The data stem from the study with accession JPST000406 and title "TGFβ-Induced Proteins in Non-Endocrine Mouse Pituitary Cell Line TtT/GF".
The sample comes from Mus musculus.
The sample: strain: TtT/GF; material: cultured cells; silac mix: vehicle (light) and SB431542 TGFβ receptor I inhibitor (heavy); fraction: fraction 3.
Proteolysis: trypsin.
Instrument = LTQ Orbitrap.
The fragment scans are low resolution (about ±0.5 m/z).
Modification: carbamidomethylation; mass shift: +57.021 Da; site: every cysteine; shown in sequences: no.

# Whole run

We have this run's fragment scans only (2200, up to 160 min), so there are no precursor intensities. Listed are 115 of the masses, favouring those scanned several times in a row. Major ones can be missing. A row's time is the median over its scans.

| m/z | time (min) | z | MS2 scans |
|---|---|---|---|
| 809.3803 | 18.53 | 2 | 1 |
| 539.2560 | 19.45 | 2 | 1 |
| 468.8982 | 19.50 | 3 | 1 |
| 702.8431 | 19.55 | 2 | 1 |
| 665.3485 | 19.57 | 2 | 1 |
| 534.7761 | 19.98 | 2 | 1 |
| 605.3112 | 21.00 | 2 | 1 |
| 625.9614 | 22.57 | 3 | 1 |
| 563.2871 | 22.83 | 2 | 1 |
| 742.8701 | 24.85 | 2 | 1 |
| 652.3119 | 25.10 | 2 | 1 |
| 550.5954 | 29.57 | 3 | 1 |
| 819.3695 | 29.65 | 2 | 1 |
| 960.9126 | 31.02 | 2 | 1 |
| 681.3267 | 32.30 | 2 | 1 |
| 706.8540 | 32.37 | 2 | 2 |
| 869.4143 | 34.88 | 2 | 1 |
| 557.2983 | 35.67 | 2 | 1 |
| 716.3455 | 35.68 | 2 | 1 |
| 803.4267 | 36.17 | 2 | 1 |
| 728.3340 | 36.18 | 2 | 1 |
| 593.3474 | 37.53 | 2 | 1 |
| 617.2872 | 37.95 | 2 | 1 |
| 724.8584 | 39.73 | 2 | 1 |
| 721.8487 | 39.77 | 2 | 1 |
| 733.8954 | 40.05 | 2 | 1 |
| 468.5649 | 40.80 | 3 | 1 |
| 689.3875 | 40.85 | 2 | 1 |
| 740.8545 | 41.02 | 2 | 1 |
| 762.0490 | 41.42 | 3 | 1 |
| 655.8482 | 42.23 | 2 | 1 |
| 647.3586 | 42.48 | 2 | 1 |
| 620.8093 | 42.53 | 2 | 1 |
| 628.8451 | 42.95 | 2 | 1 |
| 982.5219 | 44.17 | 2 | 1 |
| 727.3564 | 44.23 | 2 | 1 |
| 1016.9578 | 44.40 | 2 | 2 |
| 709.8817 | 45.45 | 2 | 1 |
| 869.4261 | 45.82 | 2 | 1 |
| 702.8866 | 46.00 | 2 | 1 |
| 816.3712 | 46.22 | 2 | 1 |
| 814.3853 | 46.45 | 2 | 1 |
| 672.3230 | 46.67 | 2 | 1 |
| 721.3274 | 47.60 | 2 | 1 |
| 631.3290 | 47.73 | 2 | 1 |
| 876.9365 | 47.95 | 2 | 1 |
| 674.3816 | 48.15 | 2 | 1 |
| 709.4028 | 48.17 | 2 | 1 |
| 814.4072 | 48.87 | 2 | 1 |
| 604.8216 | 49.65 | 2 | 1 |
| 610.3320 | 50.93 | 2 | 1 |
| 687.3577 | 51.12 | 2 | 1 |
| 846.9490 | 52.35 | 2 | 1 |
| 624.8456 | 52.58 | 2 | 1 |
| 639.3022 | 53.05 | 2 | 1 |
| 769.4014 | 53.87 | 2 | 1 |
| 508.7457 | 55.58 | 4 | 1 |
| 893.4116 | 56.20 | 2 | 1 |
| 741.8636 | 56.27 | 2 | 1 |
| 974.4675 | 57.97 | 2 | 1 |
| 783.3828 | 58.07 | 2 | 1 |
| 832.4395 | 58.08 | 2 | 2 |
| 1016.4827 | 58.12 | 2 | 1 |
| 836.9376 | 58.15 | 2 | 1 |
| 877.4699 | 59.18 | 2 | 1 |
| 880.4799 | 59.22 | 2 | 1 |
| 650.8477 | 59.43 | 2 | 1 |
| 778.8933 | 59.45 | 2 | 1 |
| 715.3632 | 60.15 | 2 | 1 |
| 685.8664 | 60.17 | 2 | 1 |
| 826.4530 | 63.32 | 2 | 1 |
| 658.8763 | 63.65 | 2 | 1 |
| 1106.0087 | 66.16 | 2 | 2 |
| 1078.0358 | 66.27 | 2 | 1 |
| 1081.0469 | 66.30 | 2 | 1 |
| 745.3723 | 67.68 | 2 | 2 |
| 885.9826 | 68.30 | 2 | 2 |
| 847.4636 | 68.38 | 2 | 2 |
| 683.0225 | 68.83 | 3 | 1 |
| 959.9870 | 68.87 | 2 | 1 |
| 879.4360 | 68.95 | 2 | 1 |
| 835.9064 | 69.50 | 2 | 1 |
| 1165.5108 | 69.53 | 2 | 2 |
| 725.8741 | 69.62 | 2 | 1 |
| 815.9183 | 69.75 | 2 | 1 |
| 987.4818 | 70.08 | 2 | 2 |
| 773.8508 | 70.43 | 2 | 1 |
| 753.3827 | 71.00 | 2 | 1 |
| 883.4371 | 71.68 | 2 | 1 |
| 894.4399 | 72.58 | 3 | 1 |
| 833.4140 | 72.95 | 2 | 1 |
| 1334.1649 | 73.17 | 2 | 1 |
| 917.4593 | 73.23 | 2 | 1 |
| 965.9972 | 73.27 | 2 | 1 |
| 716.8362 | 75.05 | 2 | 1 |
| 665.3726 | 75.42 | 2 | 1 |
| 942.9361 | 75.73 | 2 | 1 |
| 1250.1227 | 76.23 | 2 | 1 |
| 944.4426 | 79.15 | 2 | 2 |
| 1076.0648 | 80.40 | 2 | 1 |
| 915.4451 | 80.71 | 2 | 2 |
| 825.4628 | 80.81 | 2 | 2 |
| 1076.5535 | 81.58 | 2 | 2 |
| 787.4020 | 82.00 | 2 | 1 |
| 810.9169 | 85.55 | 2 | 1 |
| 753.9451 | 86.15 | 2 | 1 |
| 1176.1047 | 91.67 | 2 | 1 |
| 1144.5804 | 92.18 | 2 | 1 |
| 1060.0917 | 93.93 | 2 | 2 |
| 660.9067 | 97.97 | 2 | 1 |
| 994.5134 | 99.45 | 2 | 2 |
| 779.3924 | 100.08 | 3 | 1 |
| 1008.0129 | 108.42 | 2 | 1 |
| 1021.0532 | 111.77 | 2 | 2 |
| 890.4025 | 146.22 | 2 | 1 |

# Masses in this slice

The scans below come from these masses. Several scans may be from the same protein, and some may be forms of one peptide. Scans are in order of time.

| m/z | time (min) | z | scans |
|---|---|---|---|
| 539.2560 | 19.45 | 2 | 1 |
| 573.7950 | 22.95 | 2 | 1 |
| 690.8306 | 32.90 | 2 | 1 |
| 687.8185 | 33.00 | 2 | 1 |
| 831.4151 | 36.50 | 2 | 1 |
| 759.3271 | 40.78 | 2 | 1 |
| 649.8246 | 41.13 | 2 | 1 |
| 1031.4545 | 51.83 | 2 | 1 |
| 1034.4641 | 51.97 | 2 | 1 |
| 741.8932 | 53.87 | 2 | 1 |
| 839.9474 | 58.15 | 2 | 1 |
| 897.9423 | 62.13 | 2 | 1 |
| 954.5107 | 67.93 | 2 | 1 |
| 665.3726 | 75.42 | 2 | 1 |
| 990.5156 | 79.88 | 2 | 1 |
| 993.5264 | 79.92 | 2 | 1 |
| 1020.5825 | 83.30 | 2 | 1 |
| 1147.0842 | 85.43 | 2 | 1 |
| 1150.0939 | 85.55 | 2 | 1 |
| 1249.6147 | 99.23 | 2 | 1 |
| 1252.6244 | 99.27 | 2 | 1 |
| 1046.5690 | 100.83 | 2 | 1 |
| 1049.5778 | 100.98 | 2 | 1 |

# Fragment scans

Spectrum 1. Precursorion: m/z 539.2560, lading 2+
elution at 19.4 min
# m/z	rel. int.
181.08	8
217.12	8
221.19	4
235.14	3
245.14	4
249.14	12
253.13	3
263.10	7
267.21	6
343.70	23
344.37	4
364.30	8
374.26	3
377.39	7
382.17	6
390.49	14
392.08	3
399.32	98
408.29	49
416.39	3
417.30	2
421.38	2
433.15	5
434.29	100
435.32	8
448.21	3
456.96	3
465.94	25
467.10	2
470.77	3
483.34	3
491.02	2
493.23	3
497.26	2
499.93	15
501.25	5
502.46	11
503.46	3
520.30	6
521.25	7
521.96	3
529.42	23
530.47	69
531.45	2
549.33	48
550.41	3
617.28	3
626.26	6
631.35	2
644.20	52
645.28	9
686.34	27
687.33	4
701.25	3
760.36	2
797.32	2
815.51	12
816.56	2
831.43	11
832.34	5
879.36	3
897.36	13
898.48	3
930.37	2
Assignments:
| m/z | ion |
|---|---|
| 181.08 | y1 |
| 377.39 | y3 |
| 434.29 | y4 |
| 549.33 | y5 |
| 686.34 | y6 |
| 343.70 | y6(2+) |
| 815.51 | y7 |
| 408.29 | y7(2+) |
| 930.37 | y8 |
| 465.94 | y8(2+) |
| 263.10 | b2 |
| 392.08 | b3 |
| 644.20 | b5 |
| 701.25 | b6 |
| 897.36 | b8 |
| 797.32 | y7-18 |
| 245.14 | b2-18 |
| 374.26 | b3-18 |
| 626.26 | b5-18 |
| 879.36 | b8-18 |
| 235.14 | a2 |
| 364.30 | a3 |
| 501.25 | a4 |
| 530.47 | precursor-18(2+) |
| 435.32 | y4 M+1 |
| 550.41 | y5 M+1 |
| 645.28 | b5 M+1 |
| 687.33 | y6 M+1 |
| 816.56 | y7 M+1 |
| 898.48 | b8 M+1 |
Shortlist:
* FDEHDGPVR[Label:13C(6)], probability 99%

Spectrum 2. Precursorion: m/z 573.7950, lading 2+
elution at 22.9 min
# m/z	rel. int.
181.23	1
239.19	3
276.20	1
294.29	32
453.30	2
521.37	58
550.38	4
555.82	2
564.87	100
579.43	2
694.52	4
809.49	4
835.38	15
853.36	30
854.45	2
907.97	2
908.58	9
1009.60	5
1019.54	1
Assignments:
| m/z | ion |
|---|---|
| 181.23 | y1 |
| 294.29 | y2 |
| 579.43 | y5 |
| 694.52 | y6 |
| 809.49 | y7 |
| 908.58 | y8 |
| 1009.60 | y9 |
| 239.19 | b2 |
| 453.30 | b4 |
| 853.36 | b8 |
| 550.38 | b5-18 |
| 835.38 | b8-18 |
| 564.87 | precursor-18(2+) |
| 854.45 | b8 M+1 |
Shortlist:
* HTVDDGLDIR[Label:13C(6)], probability 99%

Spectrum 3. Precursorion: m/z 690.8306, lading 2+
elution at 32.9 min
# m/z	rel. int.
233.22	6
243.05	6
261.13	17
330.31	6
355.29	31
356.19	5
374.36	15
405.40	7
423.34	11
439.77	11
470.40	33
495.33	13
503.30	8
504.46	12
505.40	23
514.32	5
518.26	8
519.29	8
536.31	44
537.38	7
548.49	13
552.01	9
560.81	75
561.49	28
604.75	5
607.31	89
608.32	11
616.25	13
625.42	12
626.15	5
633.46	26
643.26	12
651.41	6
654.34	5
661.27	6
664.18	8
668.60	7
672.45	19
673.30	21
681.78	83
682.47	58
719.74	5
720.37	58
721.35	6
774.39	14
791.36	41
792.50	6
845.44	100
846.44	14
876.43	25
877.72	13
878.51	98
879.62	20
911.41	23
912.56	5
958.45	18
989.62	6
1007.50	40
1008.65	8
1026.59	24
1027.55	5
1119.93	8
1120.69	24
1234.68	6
Assignments:
| m/z | ion |
|---|---|
| 355.29 | y3 |
| 470.40 | y4 |
| 607.31 | y5 |
| 720.37 | y6 |
| 791.36 | y7 |
| 878.51 | y8 |
| 439.77 | y8(2+) |
| 1007.50 | y9 |
| 504.46 | y9(2+) |
| 1120.69 | y10 |
| 560.81 | y10(2+) |
| 625.42 | y11(2+) |
| 261.13 | b2 |
| 374.36 | b3 |
| 503.30 | b4 |
| 661.27 | b6 |
| 774.39 | b7 |
| 911.41 | b8 |
| 1026.59 | b9 |
| 989.62 | y9-18 |
| 495.33 | y9-18(2+) |
| 552.01 | y10-18(2+) |
| 243.05 | b2-18 |
| 643.26 | b6-18 |
| 233.22 | a2 |
| 681.78 | precursor-18(2+) |
| 608.32 | y5 M+1 |
| 721.35 | y6 M+1 |
| 792.50 | y7 M+1 |
| 879.62 | y8 M+1 |
| 912.56 | b8 M+1 |
| 1008.65 | y9 M+1 |
| 1027.55 | b9 M+1 |
Shortlist:
* MELESALHDSSR[Label:13C(6)], probability 99%

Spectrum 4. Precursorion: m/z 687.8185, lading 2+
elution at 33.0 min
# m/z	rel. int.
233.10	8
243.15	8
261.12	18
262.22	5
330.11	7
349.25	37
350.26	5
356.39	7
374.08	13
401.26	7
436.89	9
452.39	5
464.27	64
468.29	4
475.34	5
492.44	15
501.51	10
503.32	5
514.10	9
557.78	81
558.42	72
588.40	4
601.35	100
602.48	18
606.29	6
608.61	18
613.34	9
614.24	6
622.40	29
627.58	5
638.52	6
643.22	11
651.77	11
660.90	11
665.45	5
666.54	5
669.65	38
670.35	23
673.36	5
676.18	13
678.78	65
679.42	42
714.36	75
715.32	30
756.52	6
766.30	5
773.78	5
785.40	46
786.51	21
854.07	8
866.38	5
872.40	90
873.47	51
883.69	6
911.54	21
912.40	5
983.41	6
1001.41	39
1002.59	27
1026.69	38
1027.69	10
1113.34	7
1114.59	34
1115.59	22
Relative to scan 3, this peptide measures about 6.02 Da lighter. Shared peaks include that scan's b2, b3, b4 and b8. Shifted by that mass: that scan's y3 to 349.25, y4 to 464.27, y5 to 601.35, y6 to 714.36, y7 to 785.40.
Assignments:
| m/z | ion |
|---|---|
| 262.22 | y2 |
| 349.25 | y3 |
| 464.27 | y4 |
| 601.35 | y5 |
| 714.36 | y6 |
| 785.40 | y7 |
| 872.40 | y8 |
| 436.89 | y8(2+) |
| 1001.41 | y9 |
| 501.51 | y9(2+) |
| 1114.59 | y10 |
| 557.78 | y10(2+) |
| 622.40 | y11(2+) |
| 261.12 | b2 |
| 374.08 | b3 |
| 503.32 | b4 |
| 911.54 | b8 |
| 983.41 | y9-18 |
| 492.44 | y9-18(2+) |
| 613.34 | y11-18(2+) |
| 243.15 | b2-18 |
| 643.22 | b6-18 |
| 756.52 | b7-18 |
| 233.10 | a2 |
| 475.34 | a4 |
| 678.78 | precursor-18(2+) |
| 350.26 | y3 M+1 |
| 602.48 | y5 M+1 |
| 715.32 | y6 M+1 |
| 786.51 | y7 M+1 |
| 873.47 | y8 M+1 |
| 912.40 | b8 M+1 |
| 1002.59 | y9 M+1 |
| 1115.59 | y10 M+1 |
Shortlist:
* MELESALHDSSR, probability 99%

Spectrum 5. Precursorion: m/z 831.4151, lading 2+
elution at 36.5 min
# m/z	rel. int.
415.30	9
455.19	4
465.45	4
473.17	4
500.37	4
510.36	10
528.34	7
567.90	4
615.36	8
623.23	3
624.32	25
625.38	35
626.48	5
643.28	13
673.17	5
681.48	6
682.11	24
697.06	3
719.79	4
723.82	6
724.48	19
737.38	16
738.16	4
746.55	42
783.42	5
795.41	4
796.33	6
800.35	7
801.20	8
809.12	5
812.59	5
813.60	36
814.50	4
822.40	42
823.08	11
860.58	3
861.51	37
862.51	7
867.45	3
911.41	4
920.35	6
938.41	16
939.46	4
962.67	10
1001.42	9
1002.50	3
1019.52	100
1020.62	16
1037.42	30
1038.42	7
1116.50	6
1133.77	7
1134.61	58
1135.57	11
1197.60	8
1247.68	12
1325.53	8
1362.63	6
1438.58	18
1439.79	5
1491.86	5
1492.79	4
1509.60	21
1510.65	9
Assignments:
| m/z | ion |
|---|---|
| 465.45 | y4 |
| 625.38 | y5 |
| 724.48 | y6 |
| 861.51 | y7 |
| 962.67 | y8 |
| 1019.52 | y9 |
| 1134.61 | y10 |
| 567.90 | y10(2+) |
| 1247.68 | y11 |
| 624.32 | y11(2+) |
| 1362.63 | y12 |
| 682.11 | y12(2+) |
| 746.55 | y13(2+) |
| 415.30 | b4 |
| 528.34 | b5 |
| 643.28 | b6 |
| 938.41 | b9 |
| 1037.42 | b10 |
| 1197.60 | b11 |
| 1325.53 | b12 |
| 1438.58 | b13 |
| 1509.60 | b14 |
| 1116.50 | y10-18 |
| 737.38 | y13-18(2+) |
| 783.42 | b8-18 |
| 920.35 | b9-18 |
| 500.37 | a5 |
| 615.36 | a6 |
| 510.36 | b5-18 or y9(2+) |
| 822.40 | precursor-18(2+) |
| 626.48 | y5 M+1 |
| 862.51 | y7 M+1 |
| 939.46 | b9 M+1 |
| 1020.62 | y9 M+1 |
| 1038.42 | b10 M+1 |
| 1135.57 | y10 M+1 |
| 1510.65 | b14 M+1 |
Shortlist:
* AVEDIDGTHVCQLAK[Label:13C(6)], probability 99%

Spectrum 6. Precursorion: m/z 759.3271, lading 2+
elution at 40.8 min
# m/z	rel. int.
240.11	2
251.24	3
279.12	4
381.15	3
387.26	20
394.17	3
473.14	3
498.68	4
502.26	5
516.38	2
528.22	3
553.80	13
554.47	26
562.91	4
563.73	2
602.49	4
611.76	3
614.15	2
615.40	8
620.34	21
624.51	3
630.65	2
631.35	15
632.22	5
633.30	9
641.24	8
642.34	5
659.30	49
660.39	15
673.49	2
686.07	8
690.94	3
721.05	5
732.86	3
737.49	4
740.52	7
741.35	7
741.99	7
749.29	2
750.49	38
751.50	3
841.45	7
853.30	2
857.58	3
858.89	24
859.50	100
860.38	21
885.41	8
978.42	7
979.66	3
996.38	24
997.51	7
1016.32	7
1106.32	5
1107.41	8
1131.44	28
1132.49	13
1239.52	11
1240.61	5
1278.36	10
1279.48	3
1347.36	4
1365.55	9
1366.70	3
Assignments:
| m/z | ion |
|---|---|
| 240.11 | y2 |
| 387.26 | y3 |
| 502.26 | y4 |
| 633.30 | y5 |
| 859.50 | y7 |
| 996.38 | y8 |
| 562.91 | y9(2+) |
| 1239.52 | y10 |
| 620.34 | y10(2+) |
| 279.12 | b2 |
| 394.17 | b3 |
| 659.30 | b5 |
| 885.41 | b7 |
| 1016.32 | b8 |
| 1131.44 | b9 |
| 1278.36 | b10 |
| 1365.55 | b11 |
| 615.40 | y5-18 |
| 841.45 | y7-18 |
| 978.42 | y8-18 |
| 1107.41 | y9-17 |
| 553.80 | y9-18(2+) |
| 641.24 | b5-18 |
| 251.24 | a2 |
| 631.35 | a5 |
| 750.49 | precursor-18(2+) |
| 660.39 | b5 M+1 |
| 860.38 | y7 M+1 |
| 997.51 | y8 M+1 |
| 1132.49 | b9 M+1 |
| 1240.61 | y10 M+1 |
| 1279.48 | b10 M+1 |
| 1366.70 | b11 M+1 |
Shortlist:
* FMDQHPEMDFSK[Label:13C(6)], probability 99%

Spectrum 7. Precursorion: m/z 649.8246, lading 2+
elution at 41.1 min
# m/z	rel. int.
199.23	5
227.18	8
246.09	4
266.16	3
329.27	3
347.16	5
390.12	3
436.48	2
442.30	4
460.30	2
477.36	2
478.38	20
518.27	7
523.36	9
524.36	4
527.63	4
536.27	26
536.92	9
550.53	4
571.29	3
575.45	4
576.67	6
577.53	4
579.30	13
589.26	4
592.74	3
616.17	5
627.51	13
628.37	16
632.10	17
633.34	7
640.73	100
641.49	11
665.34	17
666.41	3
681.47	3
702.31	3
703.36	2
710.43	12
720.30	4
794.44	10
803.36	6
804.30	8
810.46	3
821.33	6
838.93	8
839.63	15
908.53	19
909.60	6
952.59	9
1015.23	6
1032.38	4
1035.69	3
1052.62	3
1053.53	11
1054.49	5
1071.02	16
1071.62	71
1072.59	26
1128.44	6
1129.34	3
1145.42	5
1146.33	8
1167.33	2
Assignments:
| m/z | ion |
|---|---|
| 478.38 | y4 |
| 579.30 | y5 |
| 710.43 | y6 |
| 839.63 | y7 |
| 952.59 | y8 |
| 1053.53 | y9 |
| 246.09 | b2 |
| 347.16 | b3 |
| 589.26 | b5 |
| 720.30 | b6 |
| 1146.33 | b10 |
| 1035.69 | y9-18 |
| 329.27 | b3-18 |
| 442.30 | b4-18 |
| 571.29 | b5-18 |
| 702.31 | b6-18 |
| 803.36 | b7-18 |
| 804.30 | b7-17 |
| 1128.44 | b10-18 |
| 640.73 | precursor-18(2+) |
| 1054.49 | y9 M+1 |
| 1129.34 | b10-18 M+1 |
Shortlist:
* MNTLEMTPEVK[Label:13C(6)], probability 99%

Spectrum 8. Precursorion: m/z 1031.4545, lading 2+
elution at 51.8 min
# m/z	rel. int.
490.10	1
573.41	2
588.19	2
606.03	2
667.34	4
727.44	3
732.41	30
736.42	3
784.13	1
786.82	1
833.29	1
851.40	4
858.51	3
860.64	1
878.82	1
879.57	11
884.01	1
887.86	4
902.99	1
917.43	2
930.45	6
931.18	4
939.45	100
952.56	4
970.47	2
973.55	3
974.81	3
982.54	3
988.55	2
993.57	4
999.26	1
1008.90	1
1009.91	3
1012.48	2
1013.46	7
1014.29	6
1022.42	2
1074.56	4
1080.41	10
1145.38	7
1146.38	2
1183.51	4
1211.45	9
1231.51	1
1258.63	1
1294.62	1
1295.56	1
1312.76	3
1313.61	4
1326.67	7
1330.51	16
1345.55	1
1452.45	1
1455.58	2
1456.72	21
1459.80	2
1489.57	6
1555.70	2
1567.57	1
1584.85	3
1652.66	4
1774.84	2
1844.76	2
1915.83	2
Assignments:
| m/z | ion |
|---|---|
| 732.41 | y6 |
| 879.57 | y7 |
| 993.57 | y8 |
| 1080.41 | y9 |
| 1211.45 | y10 |
| 1326.67 | y11 |
| 1489.57 | y12 |
| 1652.66 | y13 |
| 939.45 | y15(2+) |
| 974.81 | y16(2+) |
| 736.42 | b6 |
| 851.40 | b7 |
| 982.54 | b8 |
| 1183.51 | b10 |
| 1330.51 | b11 |
| 1555.70 | b13 |
| 1915.83 | b16 |
| 930.45 | y15-18(2+) |
| 1312.76 | b11-18 |
| 1313.61 | b11-17 |
| 1022.42 | precursor-18(2+) |
Shortlist:
* IAPQYYDMSNFPQCEAK, probability 99%

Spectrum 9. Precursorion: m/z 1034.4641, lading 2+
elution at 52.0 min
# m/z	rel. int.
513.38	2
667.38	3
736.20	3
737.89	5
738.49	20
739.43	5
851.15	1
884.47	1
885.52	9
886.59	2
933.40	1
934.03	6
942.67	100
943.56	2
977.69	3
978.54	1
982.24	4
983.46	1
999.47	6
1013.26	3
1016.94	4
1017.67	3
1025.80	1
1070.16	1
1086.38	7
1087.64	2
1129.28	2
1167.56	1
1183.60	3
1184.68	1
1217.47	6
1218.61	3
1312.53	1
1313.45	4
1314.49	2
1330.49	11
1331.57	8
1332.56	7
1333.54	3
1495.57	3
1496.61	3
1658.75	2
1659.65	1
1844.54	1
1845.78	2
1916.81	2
Against scan 8, the neutral mass is about 6.02 Da heavier. The peaks in common include that scan's b6, b10 and b11. Moved by the same mass: that scan's y6 to 738.49, y7 to 885.52, y8 to 999.47, y9 to 1086.38, y10 to 1217.47.
Assignments:
| m/z | ion |
|---|---|
| 738.49 | y6 |
| 885.52 | y7 |
| 999.47 | y8 |
| 1086.38 | y9 |
| 1217.47 | y10 |
| 1495.57 | y12 |
| 1658.75 | y13 |
| 942.67 | y15(2+) |
| 736.20 | b6 |
| 1183.60 | b10 |
| 1330.49 | b11 |
| 1312.53 | b11-18 |
| 1313.45 | b11-17 |
| 739.43 | y6 M+1 |
| 886.59 | y7 M+1 |
| 1184.68 | b10 M+1 |
| 1218.61 | y10 M+1 |
| 1331.57 | b11 M+1 |
| 1496.61 | y12 M+1 |
| 1659.65 | y13 M+1 |
Shortlist:
* IAPQYYDMSNFPQCEAK[Label:13C(6)], probability 99%

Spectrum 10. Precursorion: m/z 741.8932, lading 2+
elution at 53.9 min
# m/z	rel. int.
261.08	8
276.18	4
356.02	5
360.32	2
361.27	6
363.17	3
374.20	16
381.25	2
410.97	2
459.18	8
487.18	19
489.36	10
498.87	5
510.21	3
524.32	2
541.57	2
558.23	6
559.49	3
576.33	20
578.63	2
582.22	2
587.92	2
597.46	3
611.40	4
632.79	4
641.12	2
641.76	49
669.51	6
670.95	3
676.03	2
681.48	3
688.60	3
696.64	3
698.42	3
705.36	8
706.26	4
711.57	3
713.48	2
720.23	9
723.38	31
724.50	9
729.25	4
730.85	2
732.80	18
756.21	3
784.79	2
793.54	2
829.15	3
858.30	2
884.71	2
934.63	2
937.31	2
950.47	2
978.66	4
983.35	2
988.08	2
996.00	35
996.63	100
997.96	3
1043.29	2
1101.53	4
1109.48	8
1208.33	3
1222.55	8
Assignments:
| m/z | ion |
|---|---|
| 582.22 | y5 |
| 669.51 | y6 |
| 996.63 | y9 |
| 498.87 | y9(2+) |
| 1109.48 | y10 |
| 1222.55 | y11 |
| 261.08 | b2 |
| 374.20 | b3 |
| 487.18 | b4 |
| 713.48 | b6 |
| 1101.53 | b10 |
| 356.02 | b3-18 |
| 459.18 | a4 |
| 732.80 | precursor-18(2+) |
Shortlist:
* MELLPETSSLTQK[Label:13C(6)], probability 99%

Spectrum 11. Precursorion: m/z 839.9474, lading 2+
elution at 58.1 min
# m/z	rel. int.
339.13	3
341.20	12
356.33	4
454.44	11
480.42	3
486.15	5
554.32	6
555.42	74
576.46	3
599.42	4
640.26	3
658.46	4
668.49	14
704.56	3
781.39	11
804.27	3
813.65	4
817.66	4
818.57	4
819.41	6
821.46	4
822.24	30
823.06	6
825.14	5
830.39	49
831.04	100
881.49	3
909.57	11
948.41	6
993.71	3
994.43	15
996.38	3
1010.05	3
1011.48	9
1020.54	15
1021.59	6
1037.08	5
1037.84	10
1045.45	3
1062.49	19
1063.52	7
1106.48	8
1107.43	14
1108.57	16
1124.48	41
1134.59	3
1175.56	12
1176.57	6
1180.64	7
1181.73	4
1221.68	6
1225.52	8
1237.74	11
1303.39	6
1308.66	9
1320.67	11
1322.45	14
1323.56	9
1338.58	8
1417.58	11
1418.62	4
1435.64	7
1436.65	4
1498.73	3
Assignments:
| m/z | ion |
|---|---|
| 341.20 | y2 |
| 454.44 | y3 |
| 555.42 | y4 |
| 668.49 | y5 |
| 781.39 | y6 |
| 909.57 | y7 |
| 1037.84 | y8 |
| 1108.57 | y9 |
| 1237.74 | y10 |
| 1308.66 | y11 |
| 1011.48 | b9 |
| 1124.48 | b10 |
| 1225.52 | b11 |
| 1338.58 | b12 |
| 1498.73 | b13 |
| 1020.54 | y8-17 |
| 554.32 | b5-17 |
| 881.49 | b8-17 |
| 993.71 | b9-18 |
| 994.43 | b9-17 |
| 1106.48 | b10-18 |
| 1107.43 | b10-17 |
| 1320.67 | b12-18 |
| 831.04 | precursor-18(2+) |
| 1021.59 | y8-17 M+1 |
Shortlist:
* QEIAEAQQLITICR[Label:13C(6)], probability 99%

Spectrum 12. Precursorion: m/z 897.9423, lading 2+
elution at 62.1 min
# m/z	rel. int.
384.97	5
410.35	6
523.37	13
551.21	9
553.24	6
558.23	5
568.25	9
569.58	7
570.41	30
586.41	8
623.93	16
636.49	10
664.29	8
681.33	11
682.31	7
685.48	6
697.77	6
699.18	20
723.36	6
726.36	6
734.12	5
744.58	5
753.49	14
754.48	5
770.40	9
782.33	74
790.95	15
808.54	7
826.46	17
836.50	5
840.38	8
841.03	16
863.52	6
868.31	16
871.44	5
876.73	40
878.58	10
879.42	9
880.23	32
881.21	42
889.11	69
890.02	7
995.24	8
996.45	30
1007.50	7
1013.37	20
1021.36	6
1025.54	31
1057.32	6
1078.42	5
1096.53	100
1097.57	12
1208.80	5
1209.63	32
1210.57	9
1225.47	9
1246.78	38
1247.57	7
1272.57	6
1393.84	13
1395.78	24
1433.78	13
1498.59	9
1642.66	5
Assignments:
| m/z | ion |
|---|---|
| 410.35 | y4 |
| 570.41 | y5 |
| 685.48 | y6 |
| 782.33 | y7 |
| 1025.54 | y9 |
| 1096.53 | y10 |
| 1209.63 | y11 |
| 1395.78 | y12 |
| 790.95 | y14(2+) |
| 586.41 | b5 |
| 699.18 | b6 |
| 770.40 | b7 |
| 1013.37 | b9 |
| 1225.47 | b11 |
| 1498.59 | b13 |
| 1642.66 | b15 |
| 553.24 | y5-17 |
| 878.58 | y8-18 |
| 1007.50 | y9-18 |
| 1078.42 | y10-18 |
| 568.25 | b5-18 |
| 681.33 | b6-18 |
| 753.49 | b7-17 |
| 996.45 | b9-17 |
| 558.23 | a5 |
| 871.44 | a8 |
| 889.11 | precursor-18(2+) |
| 754.48 | b7-17 M+1 |
| 1097.57 | y10 M+1 |
| 1210.57 | y11 M+1 |
Shortlist:
* TLGQWIAENPDCLGSK[Label:13C(6)], probability 99%

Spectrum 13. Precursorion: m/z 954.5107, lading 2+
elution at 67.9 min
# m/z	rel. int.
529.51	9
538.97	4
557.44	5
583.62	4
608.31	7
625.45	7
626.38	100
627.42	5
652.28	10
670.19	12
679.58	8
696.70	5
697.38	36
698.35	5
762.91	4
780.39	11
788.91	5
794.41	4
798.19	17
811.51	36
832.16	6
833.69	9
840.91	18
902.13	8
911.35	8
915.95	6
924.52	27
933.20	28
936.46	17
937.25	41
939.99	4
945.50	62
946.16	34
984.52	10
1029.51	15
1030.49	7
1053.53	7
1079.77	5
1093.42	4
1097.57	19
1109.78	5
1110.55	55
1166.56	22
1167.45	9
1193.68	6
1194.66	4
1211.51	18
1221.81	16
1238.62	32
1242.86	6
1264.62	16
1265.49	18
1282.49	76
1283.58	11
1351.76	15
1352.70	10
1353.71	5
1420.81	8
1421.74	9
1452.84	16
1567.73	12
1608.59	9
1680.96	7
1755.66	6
Assignments:
| m/z | ion |
|---|---|
| 626.38 | y5 |
| 697.38 | y6 |
| 811.51 | y7 |
| 924.52 | y8 |
| 1053.53 | y9 |
| 1110.55 | y10 |
| 1238.62 | y11 |
| 1351.76 | y12 |
| 1452.84 | y13 |
| 1567.73 | y14 |
| 1680.96 | y15 |
| 840.91 | y15(2+) |
| 557.44 | b5 |
| 670.19 | b6 |
| 798.19 | b7 |
| 984.52 | b9 |
| 1097.57 | b10 |
| 1211.51 | b11 |
| 1282.49 | b12 |
| 1608.59 | b15 |
| 608.31 | y5-18 |
| 794.41 | y7-17 |
| 1093.42 | y10-17 |
| 652.28 | b6-18 |
| 780.39 | b7-18 |
| 1193.68 | b11-18 |
| 1264.62 | b12-18 |
| 1265.49 | b12-17 |
| 529.51 | y4 or a5 |
| 945.50 | precursor-18(2+) |
| 627.42 | y5 M+1 |
| 698.35 | y6 M+1 |
| 1283.58 | b12 M+1 |
| 1352.70 | y12 M+1 |
Shortlist:
* VQLDTIQGELNAPTQFK[Label:13C(6)], probability 99%

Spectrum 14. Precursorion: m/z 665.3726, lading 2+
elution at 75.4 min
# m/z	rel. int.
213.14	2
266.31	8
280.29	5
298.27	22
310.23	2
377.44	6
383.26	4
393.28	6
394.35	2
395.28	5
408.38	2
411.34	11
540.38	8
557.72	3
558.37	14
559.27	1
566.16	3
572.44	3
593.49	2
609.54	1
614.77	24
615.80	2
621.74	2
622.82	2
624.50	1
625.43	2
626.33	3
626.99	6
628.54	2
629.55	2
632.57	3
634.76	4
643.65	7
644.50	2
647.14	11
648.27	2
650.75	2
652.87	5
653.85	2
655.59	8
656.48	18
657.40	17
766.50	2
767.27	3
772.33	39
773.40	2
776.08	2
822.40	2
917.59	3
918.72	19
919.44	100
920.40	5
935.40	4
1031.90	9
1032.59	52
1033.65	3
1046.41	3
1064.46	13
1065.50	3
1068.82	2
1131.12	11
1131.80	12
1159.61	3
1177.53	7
Assignments:
| m/z | ion |
|---|---|
| 266.31 | y2 |
| 395.28 | y3 |
| 772.33 | y6 |
| 919.44 | y7 |
| 1032.59 | y8 |
| 1131.80 | y9 |
| 614.77 | y10(2+) |
| 298.27 | b3 |
| 411.34 | b4 |
| 935.40 | b8 |
| 1064.46 | b9 |
| 1177.53 | b10 |
| 280.29 | b3-18 |
| 393.28 | b4-18 |
| 917.59 | b8-18 |
| 1046.41 | b9-18 |
| 1159.61 | b10-18 |
| 383.26 | a4 |
| 540.38 | b5-18 or y4-18 |
| 558.37 | y4 or b5 |
| 656.48 | precursor-18(2+) |
| 394.35 | b4-18 M+1 |
| 773.40 | y6 M+1 |
| 920.40 | y7 M+1 |
| 1033.65 | y8 M+1 |
| 1065.50 | b9 M+1 |
Shortlist:
* TPVLFDVYEIK[Label:13C(6)], probability 99%

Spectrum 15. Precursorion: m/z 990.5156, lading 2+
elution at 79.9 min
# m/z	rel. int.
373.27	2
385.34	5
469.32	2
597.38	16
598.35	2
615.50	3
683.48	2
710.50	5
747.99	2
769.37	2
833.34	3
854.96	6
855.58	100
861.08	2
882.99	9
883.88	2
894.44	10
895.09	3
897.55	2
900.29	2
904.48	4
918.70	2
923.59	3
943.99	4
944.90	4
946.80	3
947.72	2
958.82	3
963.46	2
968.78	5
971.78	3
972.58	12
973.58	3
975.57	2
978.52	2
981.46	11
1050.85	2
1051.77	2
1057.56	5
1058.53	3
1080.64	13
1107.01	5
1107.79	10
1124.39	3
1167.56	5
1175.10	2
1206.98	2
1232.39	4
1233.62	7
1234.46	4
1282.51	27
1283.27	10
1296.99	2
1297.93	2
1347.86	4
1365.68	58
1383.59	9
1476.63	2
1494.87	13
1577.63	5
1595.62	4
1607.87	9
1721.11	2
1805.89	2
Assignments:
| m/z | ion |
|---|---|
| 385.34 | y3 |
| 710.50 | y6 |
| 1080.64 | y9 |
| 1167.56 | y10 |
| 1365.68 | y12 |
| 1494.87 | y13 |
| 747.99 | y13(2+) |
| 1607.87 | y14 |
| 373.27 | b3 |
| 615.50 | b5 |
| 900.29 | b8 |
| 1383.59 | b12 |
| 1595.62 | b14 |
| 1805.89 | b16 |
| 1347.86 | y12-18 |
| 1476.63 | y13-18 |
| 469.32 | b4-17 |
| 597.38 | y5 or b5-18 |
| 981.46 | precursor-18(2+) |
Shortlist:
* QMIIEPTSPCLLPDPLR, probability 99%

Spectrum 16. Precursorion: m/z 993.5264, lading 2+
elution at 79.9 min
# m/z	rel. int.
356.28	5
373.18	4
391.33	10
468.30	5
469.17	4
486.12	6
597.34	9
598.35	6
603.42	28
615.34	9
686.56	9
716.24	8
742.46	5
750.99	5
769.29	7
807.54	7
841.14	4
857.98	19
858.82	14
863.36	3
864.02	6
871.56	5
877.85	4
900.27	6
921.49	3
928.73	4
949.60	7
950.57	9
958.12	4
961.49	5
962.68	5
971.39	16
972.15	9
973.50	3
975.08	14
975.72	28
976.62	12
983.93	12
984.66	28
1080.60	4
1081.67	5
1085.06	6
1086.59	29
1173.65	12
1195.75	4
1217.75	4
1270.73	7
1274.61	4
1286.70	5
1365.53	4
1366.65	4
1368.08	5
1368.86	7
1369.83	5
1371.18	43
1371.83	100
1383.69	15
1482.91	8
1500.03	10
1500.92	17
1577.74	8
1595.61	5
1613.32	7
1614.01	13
Compared with scan 15, this peptide measures about 6.02 Da heavier. Recurring here: scan 15's b3, b5 and b12. Moved by the same mass: scan 15's y3 to 391.33, y6 to 716.24, y9 to 1086.59, y10 to 1173.65, y12 to 1371.83.
Assignments:
| m/z | ion |
|---|---|
| 391.33 | y3 |
| 603.42 | y5 |
| 716.24 | y6 |
| 1086.59 | y9 |
| 1173.65 | y10 |
| 1274.61 | y11 |
| 1371.83 | y12 |
| 686.56 | y12(2+) |
| 1500.92 | y13 |
| 750.99 | y13(2+) |
| 1614.01 | y14 |
| 807.54 | y14(2+) |
| 864.02 | y15(2+) |
| 373.18 | b3 |
| 615.34 | b5 |
| 1270.73 | b11 |
| 1383.69 | b12 |
| 1482.91 | y13-18 |
| 356.28 | b3-17 |
| 468.30 | b4-18 |
| 597.34 | b5-18 |
| 1366.65 | b12-17 |
| 1577.74 | b14-18 |
| 984.66 | precursor-18(2+) |
Shortlist:
* QMIIEPTSPCLLPDPLR[Label:13C(6)], probability 99%

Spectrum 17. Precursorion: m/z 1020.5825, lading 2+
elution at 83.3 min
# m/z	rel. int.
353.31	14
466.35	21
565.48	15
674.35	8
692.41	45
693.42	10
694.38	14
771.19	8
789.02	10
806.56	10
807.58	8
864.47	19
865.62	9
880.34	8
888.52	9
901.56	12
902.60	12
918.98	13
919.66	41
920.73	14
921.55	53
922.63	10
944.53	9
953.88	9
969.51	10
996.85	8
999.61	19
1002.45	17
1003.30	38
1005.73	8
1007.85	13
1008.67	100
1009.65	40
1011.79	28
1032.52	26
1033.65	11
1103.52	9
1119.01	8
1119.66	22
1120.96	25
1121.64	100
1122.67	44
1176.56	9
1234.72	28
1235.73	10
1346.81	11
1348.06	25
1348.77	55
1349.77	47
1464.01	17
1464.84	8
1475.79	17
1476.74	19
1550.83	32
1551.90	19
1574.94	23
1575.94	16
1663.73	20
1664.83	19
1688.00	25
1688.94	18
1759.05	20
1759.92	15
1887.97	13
Assignments:
| m/z | ion |
|---|---|
| 353.31 | y3 |
| 466.35 | y4 |
| 565.48 | y5 |
| 694.38 | y6 |
| 864.47 | y8 |
| 921.55 | y9 |
| 1008.67 | y10 |
| 1121.64 | y11 |
| 1234.72 | y12 |
| 1348.77 | y13 |
| 1550.83 | y15 |
| 953.88 | y18(2+) |
| 692.41 | b6 |
| 806.56 | b7 |
| 919.66 | b8 |
| 1032.52 | b9 |
| 1119.66 | b10 |
| 1176.56 | b11 |
| 1346.81 | b13 |
| 1475.79 | b14 |
| 1574.94 | b15 |
| 1688.00 | b16 |
| 1759.05 | b17 |
| 880.34 | b17(2+) |
| 1887.97 | b18 |
| 674.35 | b6-18 |
| 901.56 | b8-18 |
| 902.60 | b8-17 |
| 944.53 | b18(2+) or y18-18(2+) |
| 1011.79 | precursor-18(2+) |
| 693.42 | b6 M+1 |
| 865.62 | y8 M+1 |
| 920.73 | b8 M+1 |
| 922.63 | y9 M+1 |
| 1009.65 | y10 M+1 |
| 1033.65 | b9 M+1 |
| 1122.67 | y11 M+1 |
| 1235.73 | y12 M+1 |
| 1349.77 | y13 M+1 |
| 1476.74 | b14 M+1 |
| 1551.90 | y15 M+1 |
| 1575.94 | b15 M+1 |
| 1688.94 | b16 M+1 |
| 1759.92 | b17 M+1 |
Shortlist:
* K[Label:13C(6)]LELSDNIISGGLEVLAEK[Label:13C(6)], probability 99%

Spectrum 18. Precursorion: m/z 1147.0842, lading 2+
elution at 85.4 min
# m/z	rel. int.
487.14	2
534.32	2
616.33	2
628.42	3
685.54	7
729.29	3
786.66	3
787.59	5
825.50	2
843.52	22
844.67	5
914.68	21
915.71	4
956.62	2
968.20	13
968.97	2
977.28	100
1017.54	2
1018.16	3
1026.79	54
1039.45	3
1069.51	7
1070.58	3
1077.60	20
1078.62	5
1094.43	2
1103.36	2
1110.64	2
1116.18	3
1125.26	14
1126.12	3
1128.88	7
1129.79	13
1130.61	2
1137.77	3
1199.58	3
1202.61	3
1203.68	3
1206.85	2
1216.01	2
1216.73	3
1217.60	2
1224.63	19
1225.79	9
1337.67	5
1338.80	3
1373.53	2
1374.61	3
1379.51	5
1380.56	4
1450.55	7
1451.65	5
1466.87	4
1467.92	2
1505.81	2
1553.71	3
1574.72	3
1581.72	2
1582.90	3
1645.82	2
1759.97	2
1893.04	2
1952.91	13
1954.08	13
Assignments:
| m/z | ion |
|---|---|
| 628.42 | y5 |
| 685.54 | y6 |
| 786.66 | y7 |
| 843.52 | y8 |
| 914.68 | y9 |
| 1077.60 | y10 |
| 1224.63 | y11 |
| 1337.67 | y12 |
| 1466.87 | y13 |
| 1581.72 | y14 |
| 1952.91 | y17 |
| 977.28 | y17(2+) |
| 1026.79 | y18(2+) |
| 1069.51 | b9 |
| 1216.73 | b10 |
| 1379.51 | b11 |
| 1450.55 | b12 |
| 1893.04 | b17 |
| 825.50 | y8-18 |
| 968.20 | y17-18(2+) |
| 534.32 | b5-18 |
| 1199.58 | b10-17 |
| 844.67 | y8 M+1 |
| 915.71 | y9 M+1 |
| 1070.58 | b9 M+1 |
| 1078.62 | y10 M+1 |
| 1217.60 | b10 M+1 |
| 1225.79 | y11 M+1 |
| 1338.80 | y12 M+1 |
| 1380.56 | b11 M+1 |
| 1451.65 | b12 M+1 |
| 1467.92 | y13 M+1 |
| 1954.08 | y17 M+1 |
Shortlist:
* IQVPNCDEIFYAGTGNLLLR, probability 99%

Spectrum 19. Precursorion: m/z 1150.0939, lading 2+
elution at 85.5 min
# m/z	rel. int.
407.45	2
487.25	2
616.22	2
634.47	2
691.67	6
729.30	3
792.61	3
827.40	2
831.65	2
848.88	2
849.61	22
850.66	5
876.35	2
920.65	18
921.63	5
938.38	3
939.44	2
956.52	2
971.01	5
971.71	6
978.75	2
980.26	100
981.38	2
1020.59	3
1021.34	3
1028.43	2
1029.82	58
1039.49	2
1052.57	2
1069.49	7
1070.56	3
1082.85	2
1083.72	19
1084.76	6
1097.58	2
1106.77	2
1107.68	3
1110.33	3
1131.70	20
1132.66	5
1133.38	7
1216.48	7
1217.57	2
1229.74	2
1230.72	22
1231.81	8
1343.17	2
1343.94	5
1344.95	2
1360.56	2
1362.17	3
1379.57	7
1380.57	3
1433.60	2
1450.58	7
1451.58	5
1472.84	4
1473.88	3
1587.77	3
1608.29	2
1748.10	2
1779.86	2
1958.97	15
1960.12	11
Against scan 18, the neutral mass is about 6.02 Da heavier. The peaks in common include that scan's b9, b10, b11 and b12. Shifted by that mass: scan 18's y5 to 634.47, y6 to 691.67, y7 to 792.61, y8 to 849.61, y9 to 920.65.
Assignments:
| m/z | ion |
|---|---|
| 634.47 | y5 |
| 691.67 | y6 |
| 792.61 | y7 |
| 849.61 | y8 |
| 920.65 | y9 |
| 1083.72 | y10 |
| 1230.72 | y11 |
| 1343.94 | y12 |
| 1472.84 | y13 |
| 1587.77 | y14 |
| 1958.97 | y17 |
| 980.26 | y17(2+) |
| 1029.82 | y18(2+) |
| 827.40 | b7 |
| 956.52 | b8 |
| 1069.49 | b9 |
| 1216.48 | b10 |
| 1379.57 | b11 |
| 1450.58 | b12 |
| 1779.86 | b16 |
| 971.01 | y17-18(2+) |
| 1020.59 | y18-18(2+) |
| 938.38 | b8-18 |
| 1052.57 | b9-17 |
| 850.66 | y8 M+1 |
| 921.63 | y9 M+1 |
| 1070.56 | b9 M+1 |
| 1084.76 | y10 M+1 |
| 1217.57 | b10 M+1 |
| 1231.81 | y11 M+1 |
| 1344.95 | y12 M+1 |
| 1380.57 | b11 M+1 |
| 1451.58 | b12 M+1 |
| 1473.88 | y13 M+1 |
| 1960.12 | y17 M+1 |
Shortlist:
* IQVPNCDEIFYAGTGNLLLR[Label:13C(6)], probability 99%

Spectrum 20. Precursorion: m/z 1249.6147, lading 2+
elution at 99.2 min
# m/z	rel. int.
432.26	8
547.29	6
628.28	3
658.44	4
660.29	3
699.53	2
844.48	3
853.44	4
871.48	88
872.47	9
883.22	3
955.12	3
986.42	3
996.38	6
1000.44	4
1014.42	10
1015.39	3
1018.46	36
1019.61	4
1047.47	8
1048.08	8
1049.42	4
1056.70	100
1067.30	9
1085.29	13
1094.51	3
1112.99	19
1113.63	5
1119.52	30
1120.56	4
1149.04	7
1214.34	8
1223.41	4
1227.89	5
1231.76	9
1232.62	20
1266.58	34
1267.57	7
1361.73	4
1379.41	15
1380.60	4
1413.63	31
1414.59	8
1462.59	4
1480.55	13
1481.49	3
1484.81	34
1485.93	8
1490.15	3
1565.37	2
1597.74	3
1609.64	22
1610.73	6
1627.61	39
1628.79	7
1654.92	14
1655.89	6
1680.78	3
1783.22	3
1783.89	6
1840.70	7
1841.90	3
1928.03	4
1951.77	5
Assignments:
| m/z | ion |
|---|---|
| 432.26 | y4 |
| 547.29 | y5 |
| 660.29 | y6 |
| 871.48 | y8 |
| 1018.46 | y9 |
| 1119.52 | y10 |
| 1266.58 | y11 |
| 1413.63 | y12 |
| 1484.81 | y13 |
| 1597.74 | y14 |
| 1654.92 | y15 |
| 1783.89 | y16 |
| 1840.70 | y17 |
| 1928.03 | y18 |
| 1056.70 | y20(2+) |
| 1112.99 | y21(2+) |
| 658.44 | b7 |
| 844.48 | b9 |
| 1014.42 | b11 |
| 1085.29 | b12 |
| 1232.62 | b13 |
| 1379.41 | b14 |
| 1480.55 | b15 |
| 1627.61 | b16 |
| 1951.77 | b19 |
| 853.44 | y8-18 |
| 1000.44 | y9-18 |
| 1047.47 | y20-18(2+) |
| 883.22 | b10-18 |
| 996.38 | b11-18 |
| 1067.30 | b12-18 |
| 1361.73 | b14-18 |
| 1462.59 | b15-18 |
| 1609.64 | b16-18 |
| 986.42 | a11 |
| 1214.34 | y23(2+) or b13-18 |
| 872.47 | y8 M+1 |
| 1015.39 | b11 M+1 |
| 1019.61 | y9 M+1 |
| 1120.56 | y10 M+1 |
| 1267.57 | y11 M+1 |
| 1380.60 | b14 M+1 |
| 1414.59 | y12 M+1 |
| 1481.49 | b15 M+1 |
| 1485.93 | y13 M+1 |
| 1610.73 | b16-18 M+1 |
| 1628.79 | b16 M+1 |
| 1655.89 | y15 M+1 |
Shortlist:
* AMALPSSGEGLAFFTFPNIDSPTK, probability 99%

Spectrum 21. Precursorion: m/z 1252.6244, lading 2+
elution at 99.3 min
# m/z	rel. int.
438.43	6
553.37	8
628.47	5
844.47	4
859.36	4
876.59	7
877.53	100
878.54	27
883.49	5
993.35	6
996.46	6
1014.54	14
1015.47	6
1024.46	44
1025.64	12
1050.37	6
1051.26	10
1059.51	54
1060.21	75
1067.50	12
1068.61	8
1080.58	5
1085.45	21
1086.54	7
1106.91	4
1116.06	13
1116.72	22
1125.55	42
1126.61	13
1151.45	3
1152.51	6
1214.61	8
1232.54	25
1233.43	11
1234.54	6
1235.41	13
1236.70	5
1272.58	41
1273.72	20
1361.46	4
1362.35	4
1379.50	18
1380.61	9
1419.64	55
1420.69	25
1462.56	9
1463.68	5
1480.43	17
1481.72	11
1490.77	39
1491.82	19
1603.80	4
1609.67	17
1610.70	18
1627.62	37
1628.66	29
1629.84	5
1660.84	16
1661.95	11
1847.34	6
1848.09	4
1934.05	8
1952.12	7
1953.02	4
Relative to scan 20, the neutral mass is about 6.02 Da heavier. Shared peaks include scan 20's b9, b11, b12, b13, b14 and b16. Moved by the same mass: that scan's y5 to 553.37, y8 to 877.53, y9 to 1024.46, y10 to 1125.55, y11 to 1272.58.
Assignments:
| m/z | ion |
|---|---|
| 553.37 | y5 |
| 877.53 | y8 |
| 1024.46 | y9 |
| 1125.55 | y10 |
| 1272.58 | y11 |
| 1419.64 | y12 |
| 1490.77 | y13 |
| 1603.80 | y14 |
| 1660.84 | y15 |
| 1059.51 | y20(2+) |
| 1116.06 | y21(2+) |
| 1151.45 | y22(2+) |
| 844.47 | b9 |
| 1014.54 | b11 |
| 1085.45 | b12 |
| 1232.54 | b13 |
| 1379.50 | b14 |
| 1627.62 | b16 |
| 859.36 | y8-18 |
| 996.46 | b11-18 |
| 1067.50 | b12-18 |
| 1214.61 | b13-18 |
| 1361.46 | b14-18 |
| 1462.56 | b15-18 |
| 1609.67 | b16-18 |
| 878.54 | y8 M+1 |
| 1015.47 | b11 M+1 |
| 1025.64 | y9 M+1 |
| 1068.61 | b12-18 M+1 |
| 1086.54 | b12 M+1 |
| 1126.61 | y10 M+1 |
| 1233.43 | b13 M+1 |
| 1273.72 | y11 M+1 |
| 1362.35 | b14-18 M+1 |
| 1380.61 | b14 M+1 |
| 1420.69 | y12 M+1 |
| 1463.68 | b15-18 M+1 |
| 1491.82 | y13 M+1 |
| 1610.70 | b16-18 M+1 |
| 1628.66 | b16 M+1 |
| 1661.95 | y15 M+1 |
Shortlist:
* AMALPSSGEGLAFFTFPNIDSPTK[Label:13C(6)], probability 99%

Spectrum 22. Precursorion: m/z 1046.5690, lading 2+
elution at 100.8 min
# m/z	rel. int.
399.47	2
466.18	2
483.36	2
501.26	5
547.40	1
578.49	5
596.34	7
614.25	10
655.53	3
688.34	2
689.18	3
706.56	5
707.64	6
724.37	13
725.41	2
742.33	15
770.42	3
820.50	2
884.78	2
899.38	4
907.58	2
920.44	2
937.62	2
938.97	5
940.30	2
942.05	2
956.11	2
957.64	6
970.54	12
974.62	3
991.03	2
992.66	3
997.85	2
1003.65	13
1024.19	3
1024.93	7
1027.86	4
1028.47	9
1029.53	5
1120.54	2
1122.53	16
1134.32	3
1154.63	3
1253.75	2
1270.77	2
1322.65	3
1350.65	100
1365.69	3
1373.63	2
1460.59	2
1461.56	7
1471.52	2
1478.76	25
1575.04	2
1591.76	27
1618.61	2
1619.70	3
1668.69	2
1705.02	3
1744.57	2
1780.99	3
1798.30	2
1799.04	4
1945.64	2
Assignments:
| m/z | ion |
|---|---|
| 655.53 | y5 |
| 770.42 | y6 |
| 899.38 | y7 |
| 970.54 | y8 |
| 1154.63 | y10 |
| 1350.65 | y12 |
| 1478.76 | y13 |
| 1591.76 | y14 |
| 1705.02 | y15 |
| 501.26 | b5 |
| 614.25 | b6 |
| 742.33 | b7 |
| 1122.53 | b11 |
| 1322.65 | b13 |
| 1799.04 | b17 |
| 1461.56 | y13-17 |
| 483.36 | b5-18 |
| 596.34 | b6-18 |
| 724.37 | b7-18 |
| 920.44 | b9-18 |
| 1780.99 | b17-18 |
Shortlist:
* TSQAILQPVLAAEDFTIFK, probability 99%

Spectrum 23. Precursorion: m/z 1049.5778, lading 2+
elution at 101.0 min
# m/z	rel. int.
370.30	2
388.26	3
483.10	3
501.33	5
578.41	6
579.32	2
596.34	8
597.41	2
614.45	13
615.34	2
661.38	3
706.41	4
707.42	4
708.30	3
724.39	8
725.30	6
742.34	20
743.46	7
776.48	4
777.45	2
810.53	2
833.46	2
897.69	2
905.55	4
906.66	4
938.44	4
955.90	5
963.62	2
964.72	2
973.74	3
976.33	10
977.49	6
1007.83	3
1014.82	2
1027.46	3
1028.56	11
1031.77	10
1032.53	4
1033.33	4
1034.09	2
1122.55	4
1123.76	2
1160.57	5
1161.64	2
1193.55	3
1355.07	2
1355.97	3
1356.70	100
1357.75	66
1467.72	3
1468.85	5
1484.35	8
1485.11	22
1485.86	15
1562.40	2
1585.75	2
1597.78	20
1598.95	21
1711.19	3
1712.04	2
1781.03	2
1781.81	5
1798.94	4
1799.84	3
Relative to scan 22, this peptide measures about 6.02 Da heavier. The peaks in common include scan 22's b5, b6, b7, b11 and b17. Moved by the same mass: scan 22's y5 to 661.38, y6 to 776.48, y7 to 905.55, y8 to 976.33, y10 to 1160.57.
Assignments:
| m/z | ion |
|---|---|
| 661.38 | y5 |
| 776.48 | y6 |
| 905.55 | y7 |
| 976.33 | y8 |
| 1160.57 | y10 |
| 1356.70 | y12 |
| 1597.78 | y14 |
| 388.26 | b4 |
| 501.33 | b5 |
| 614.45 | b6 |
| 742.34 | b7 |
| 938.44 | b9 |
| 1122.55 | b11 |
| 1193.55 | b12 |
| 1798.94 | b17 |
| 1467.72 | y13-17 |
| 370.30 | b4-18 |
| 483.10 | b5-18 |
| 596.34 | b6-18 |
| 724.39 | b7-18 |
| 1781.03 | b17-18 |
| 615.34 | b6 M+1 |
| 743.46 | b7 M+1 |
| 777.45 | y6 M+1 |
| 977.49 | y8 M+1 |
| 1161.64 | y10 M+1 |
| 1357.75 | y12 M+1 |
| 1598.95 | y14 M+1 |
| 1799.84 | b17 M+1 |
Shortlist:
* TSQAILQPVLAAEDFTIFK[Label:13C(6)], probability 99%

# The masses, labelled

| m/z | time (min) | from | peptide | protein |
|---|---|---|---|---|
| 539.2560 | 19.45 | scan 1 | FDEHDGPVR[Label:13C(6)] | Copa |
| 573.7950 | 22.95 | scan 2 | HTVDDGLDIR[Label:13C(6)] | Cand1 |
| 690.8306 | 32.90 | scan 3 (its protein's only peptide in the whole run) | MELESALHDSSR[Label:13C(6)] | Gpc1 (rests on one peptide) |
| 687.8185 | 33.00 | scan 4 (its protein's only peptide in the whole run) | MELESALHDSSR | Gpc1 (rests on one peptide) |
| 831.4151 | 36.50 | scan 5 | AVEDIDGTHVCQLAK[Label:13C(6)] | Itgb4 |
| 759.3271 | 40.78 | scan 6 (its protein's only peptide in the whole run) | FMDQHPEMDFSK[Label:13C(6)] | Nudc (rests on one peptide) |
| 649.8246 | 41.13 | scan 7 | MNTLEMTPEVK[Label:13C(6)] | Hmox1 |
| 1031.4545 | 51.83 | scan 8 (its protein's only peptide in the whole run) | IAPQYYDMSNFPQCEAK | Dhx15 (rests on one peptide) |
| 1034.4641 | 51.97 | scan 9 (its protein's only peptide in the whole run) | IAPQYYDMSNFPQCEAK[Label:13C(6)] | Dhx15 (rests on one peptide) |
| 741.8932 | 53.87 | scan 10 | MELLPETSSLTQK[Label:13C(6)] | Cfap36 |
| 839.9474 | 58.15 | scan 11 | QEIAEAQQLITICR[Label:13C(6)] | Copa |
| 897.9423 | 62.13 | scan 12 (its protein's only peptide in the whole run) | TLGQWIAENPDCLGSK[Label:13C(6)] | Mpi (rests on one peptide) |
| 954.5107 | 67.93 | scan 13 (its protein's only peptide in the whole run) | VQLDTIQGELNAPTQFK[Label:13C(6)] | Nup54 (rests on one peptide) |
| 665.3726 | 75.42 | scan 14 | TPVLFDVYEIK[Label:13C(6)] | Anxa11 |
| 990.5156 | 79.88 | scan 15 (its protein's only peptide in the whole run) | QMIIEPTSPCLLPDPLR | Timm50 (rests on one peptide) |
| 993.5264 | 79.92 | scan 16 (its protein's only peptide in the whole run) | QMIIEPTSPCLLPDPLR[Label:13C(6)] | Timm50 (rests on one peptide) |
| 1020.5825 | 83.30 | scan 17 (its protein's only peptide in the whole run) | K[Label:13C(6)]LELSDNIISGGLEVLAEK[Label:13C(6)] | Anp32e (rests on one peptide) |
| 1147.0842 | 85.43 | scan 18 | IQVPNCDEIFYAGTGNLLLR | Copa |
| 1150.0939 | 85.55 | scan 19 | IQVPNCDEIFYAGTGNLLLR[Label:13C(6)] | Copa |
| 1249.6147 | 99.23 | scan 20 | AMALPSSGEGLAFFTFPNIDSPTK | Hmox1 |
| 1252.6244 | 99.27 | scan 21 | AMALPSSGEGLAFFTFPNIDSPTK[Label:13C(6)] | Hmox1 |
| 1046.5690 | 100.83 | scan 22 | TSQAILQPVLAAEDFTIFK | Cfap36 |
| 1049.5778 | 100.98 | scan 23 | TSQAILQPVLAAEDFTIFK[Label:13C(6)] | Cfap36 |

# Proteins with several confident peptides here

- Scans 1, 11, 18 and 19: 3 peptides of Coatomer subunit alpha (Copa, Q8CIE6). These scans cover residues 47-55, 448-467 and 1045-1058 of its 1224 residues.
- Scans 7, 20 and 21: 2 peptides of Heme oxygenase 1 (Hmox1, P14901). These scans cover residues 154-177 and 186-196 of its 289 residues.
- Scans 10, 22 and 23: 2 peptides of Cilia- and flagella-associated protein 36 (Cfap36, Q8C6E0). These scans cover residues 92-110 and 231-243 of its 343 residues.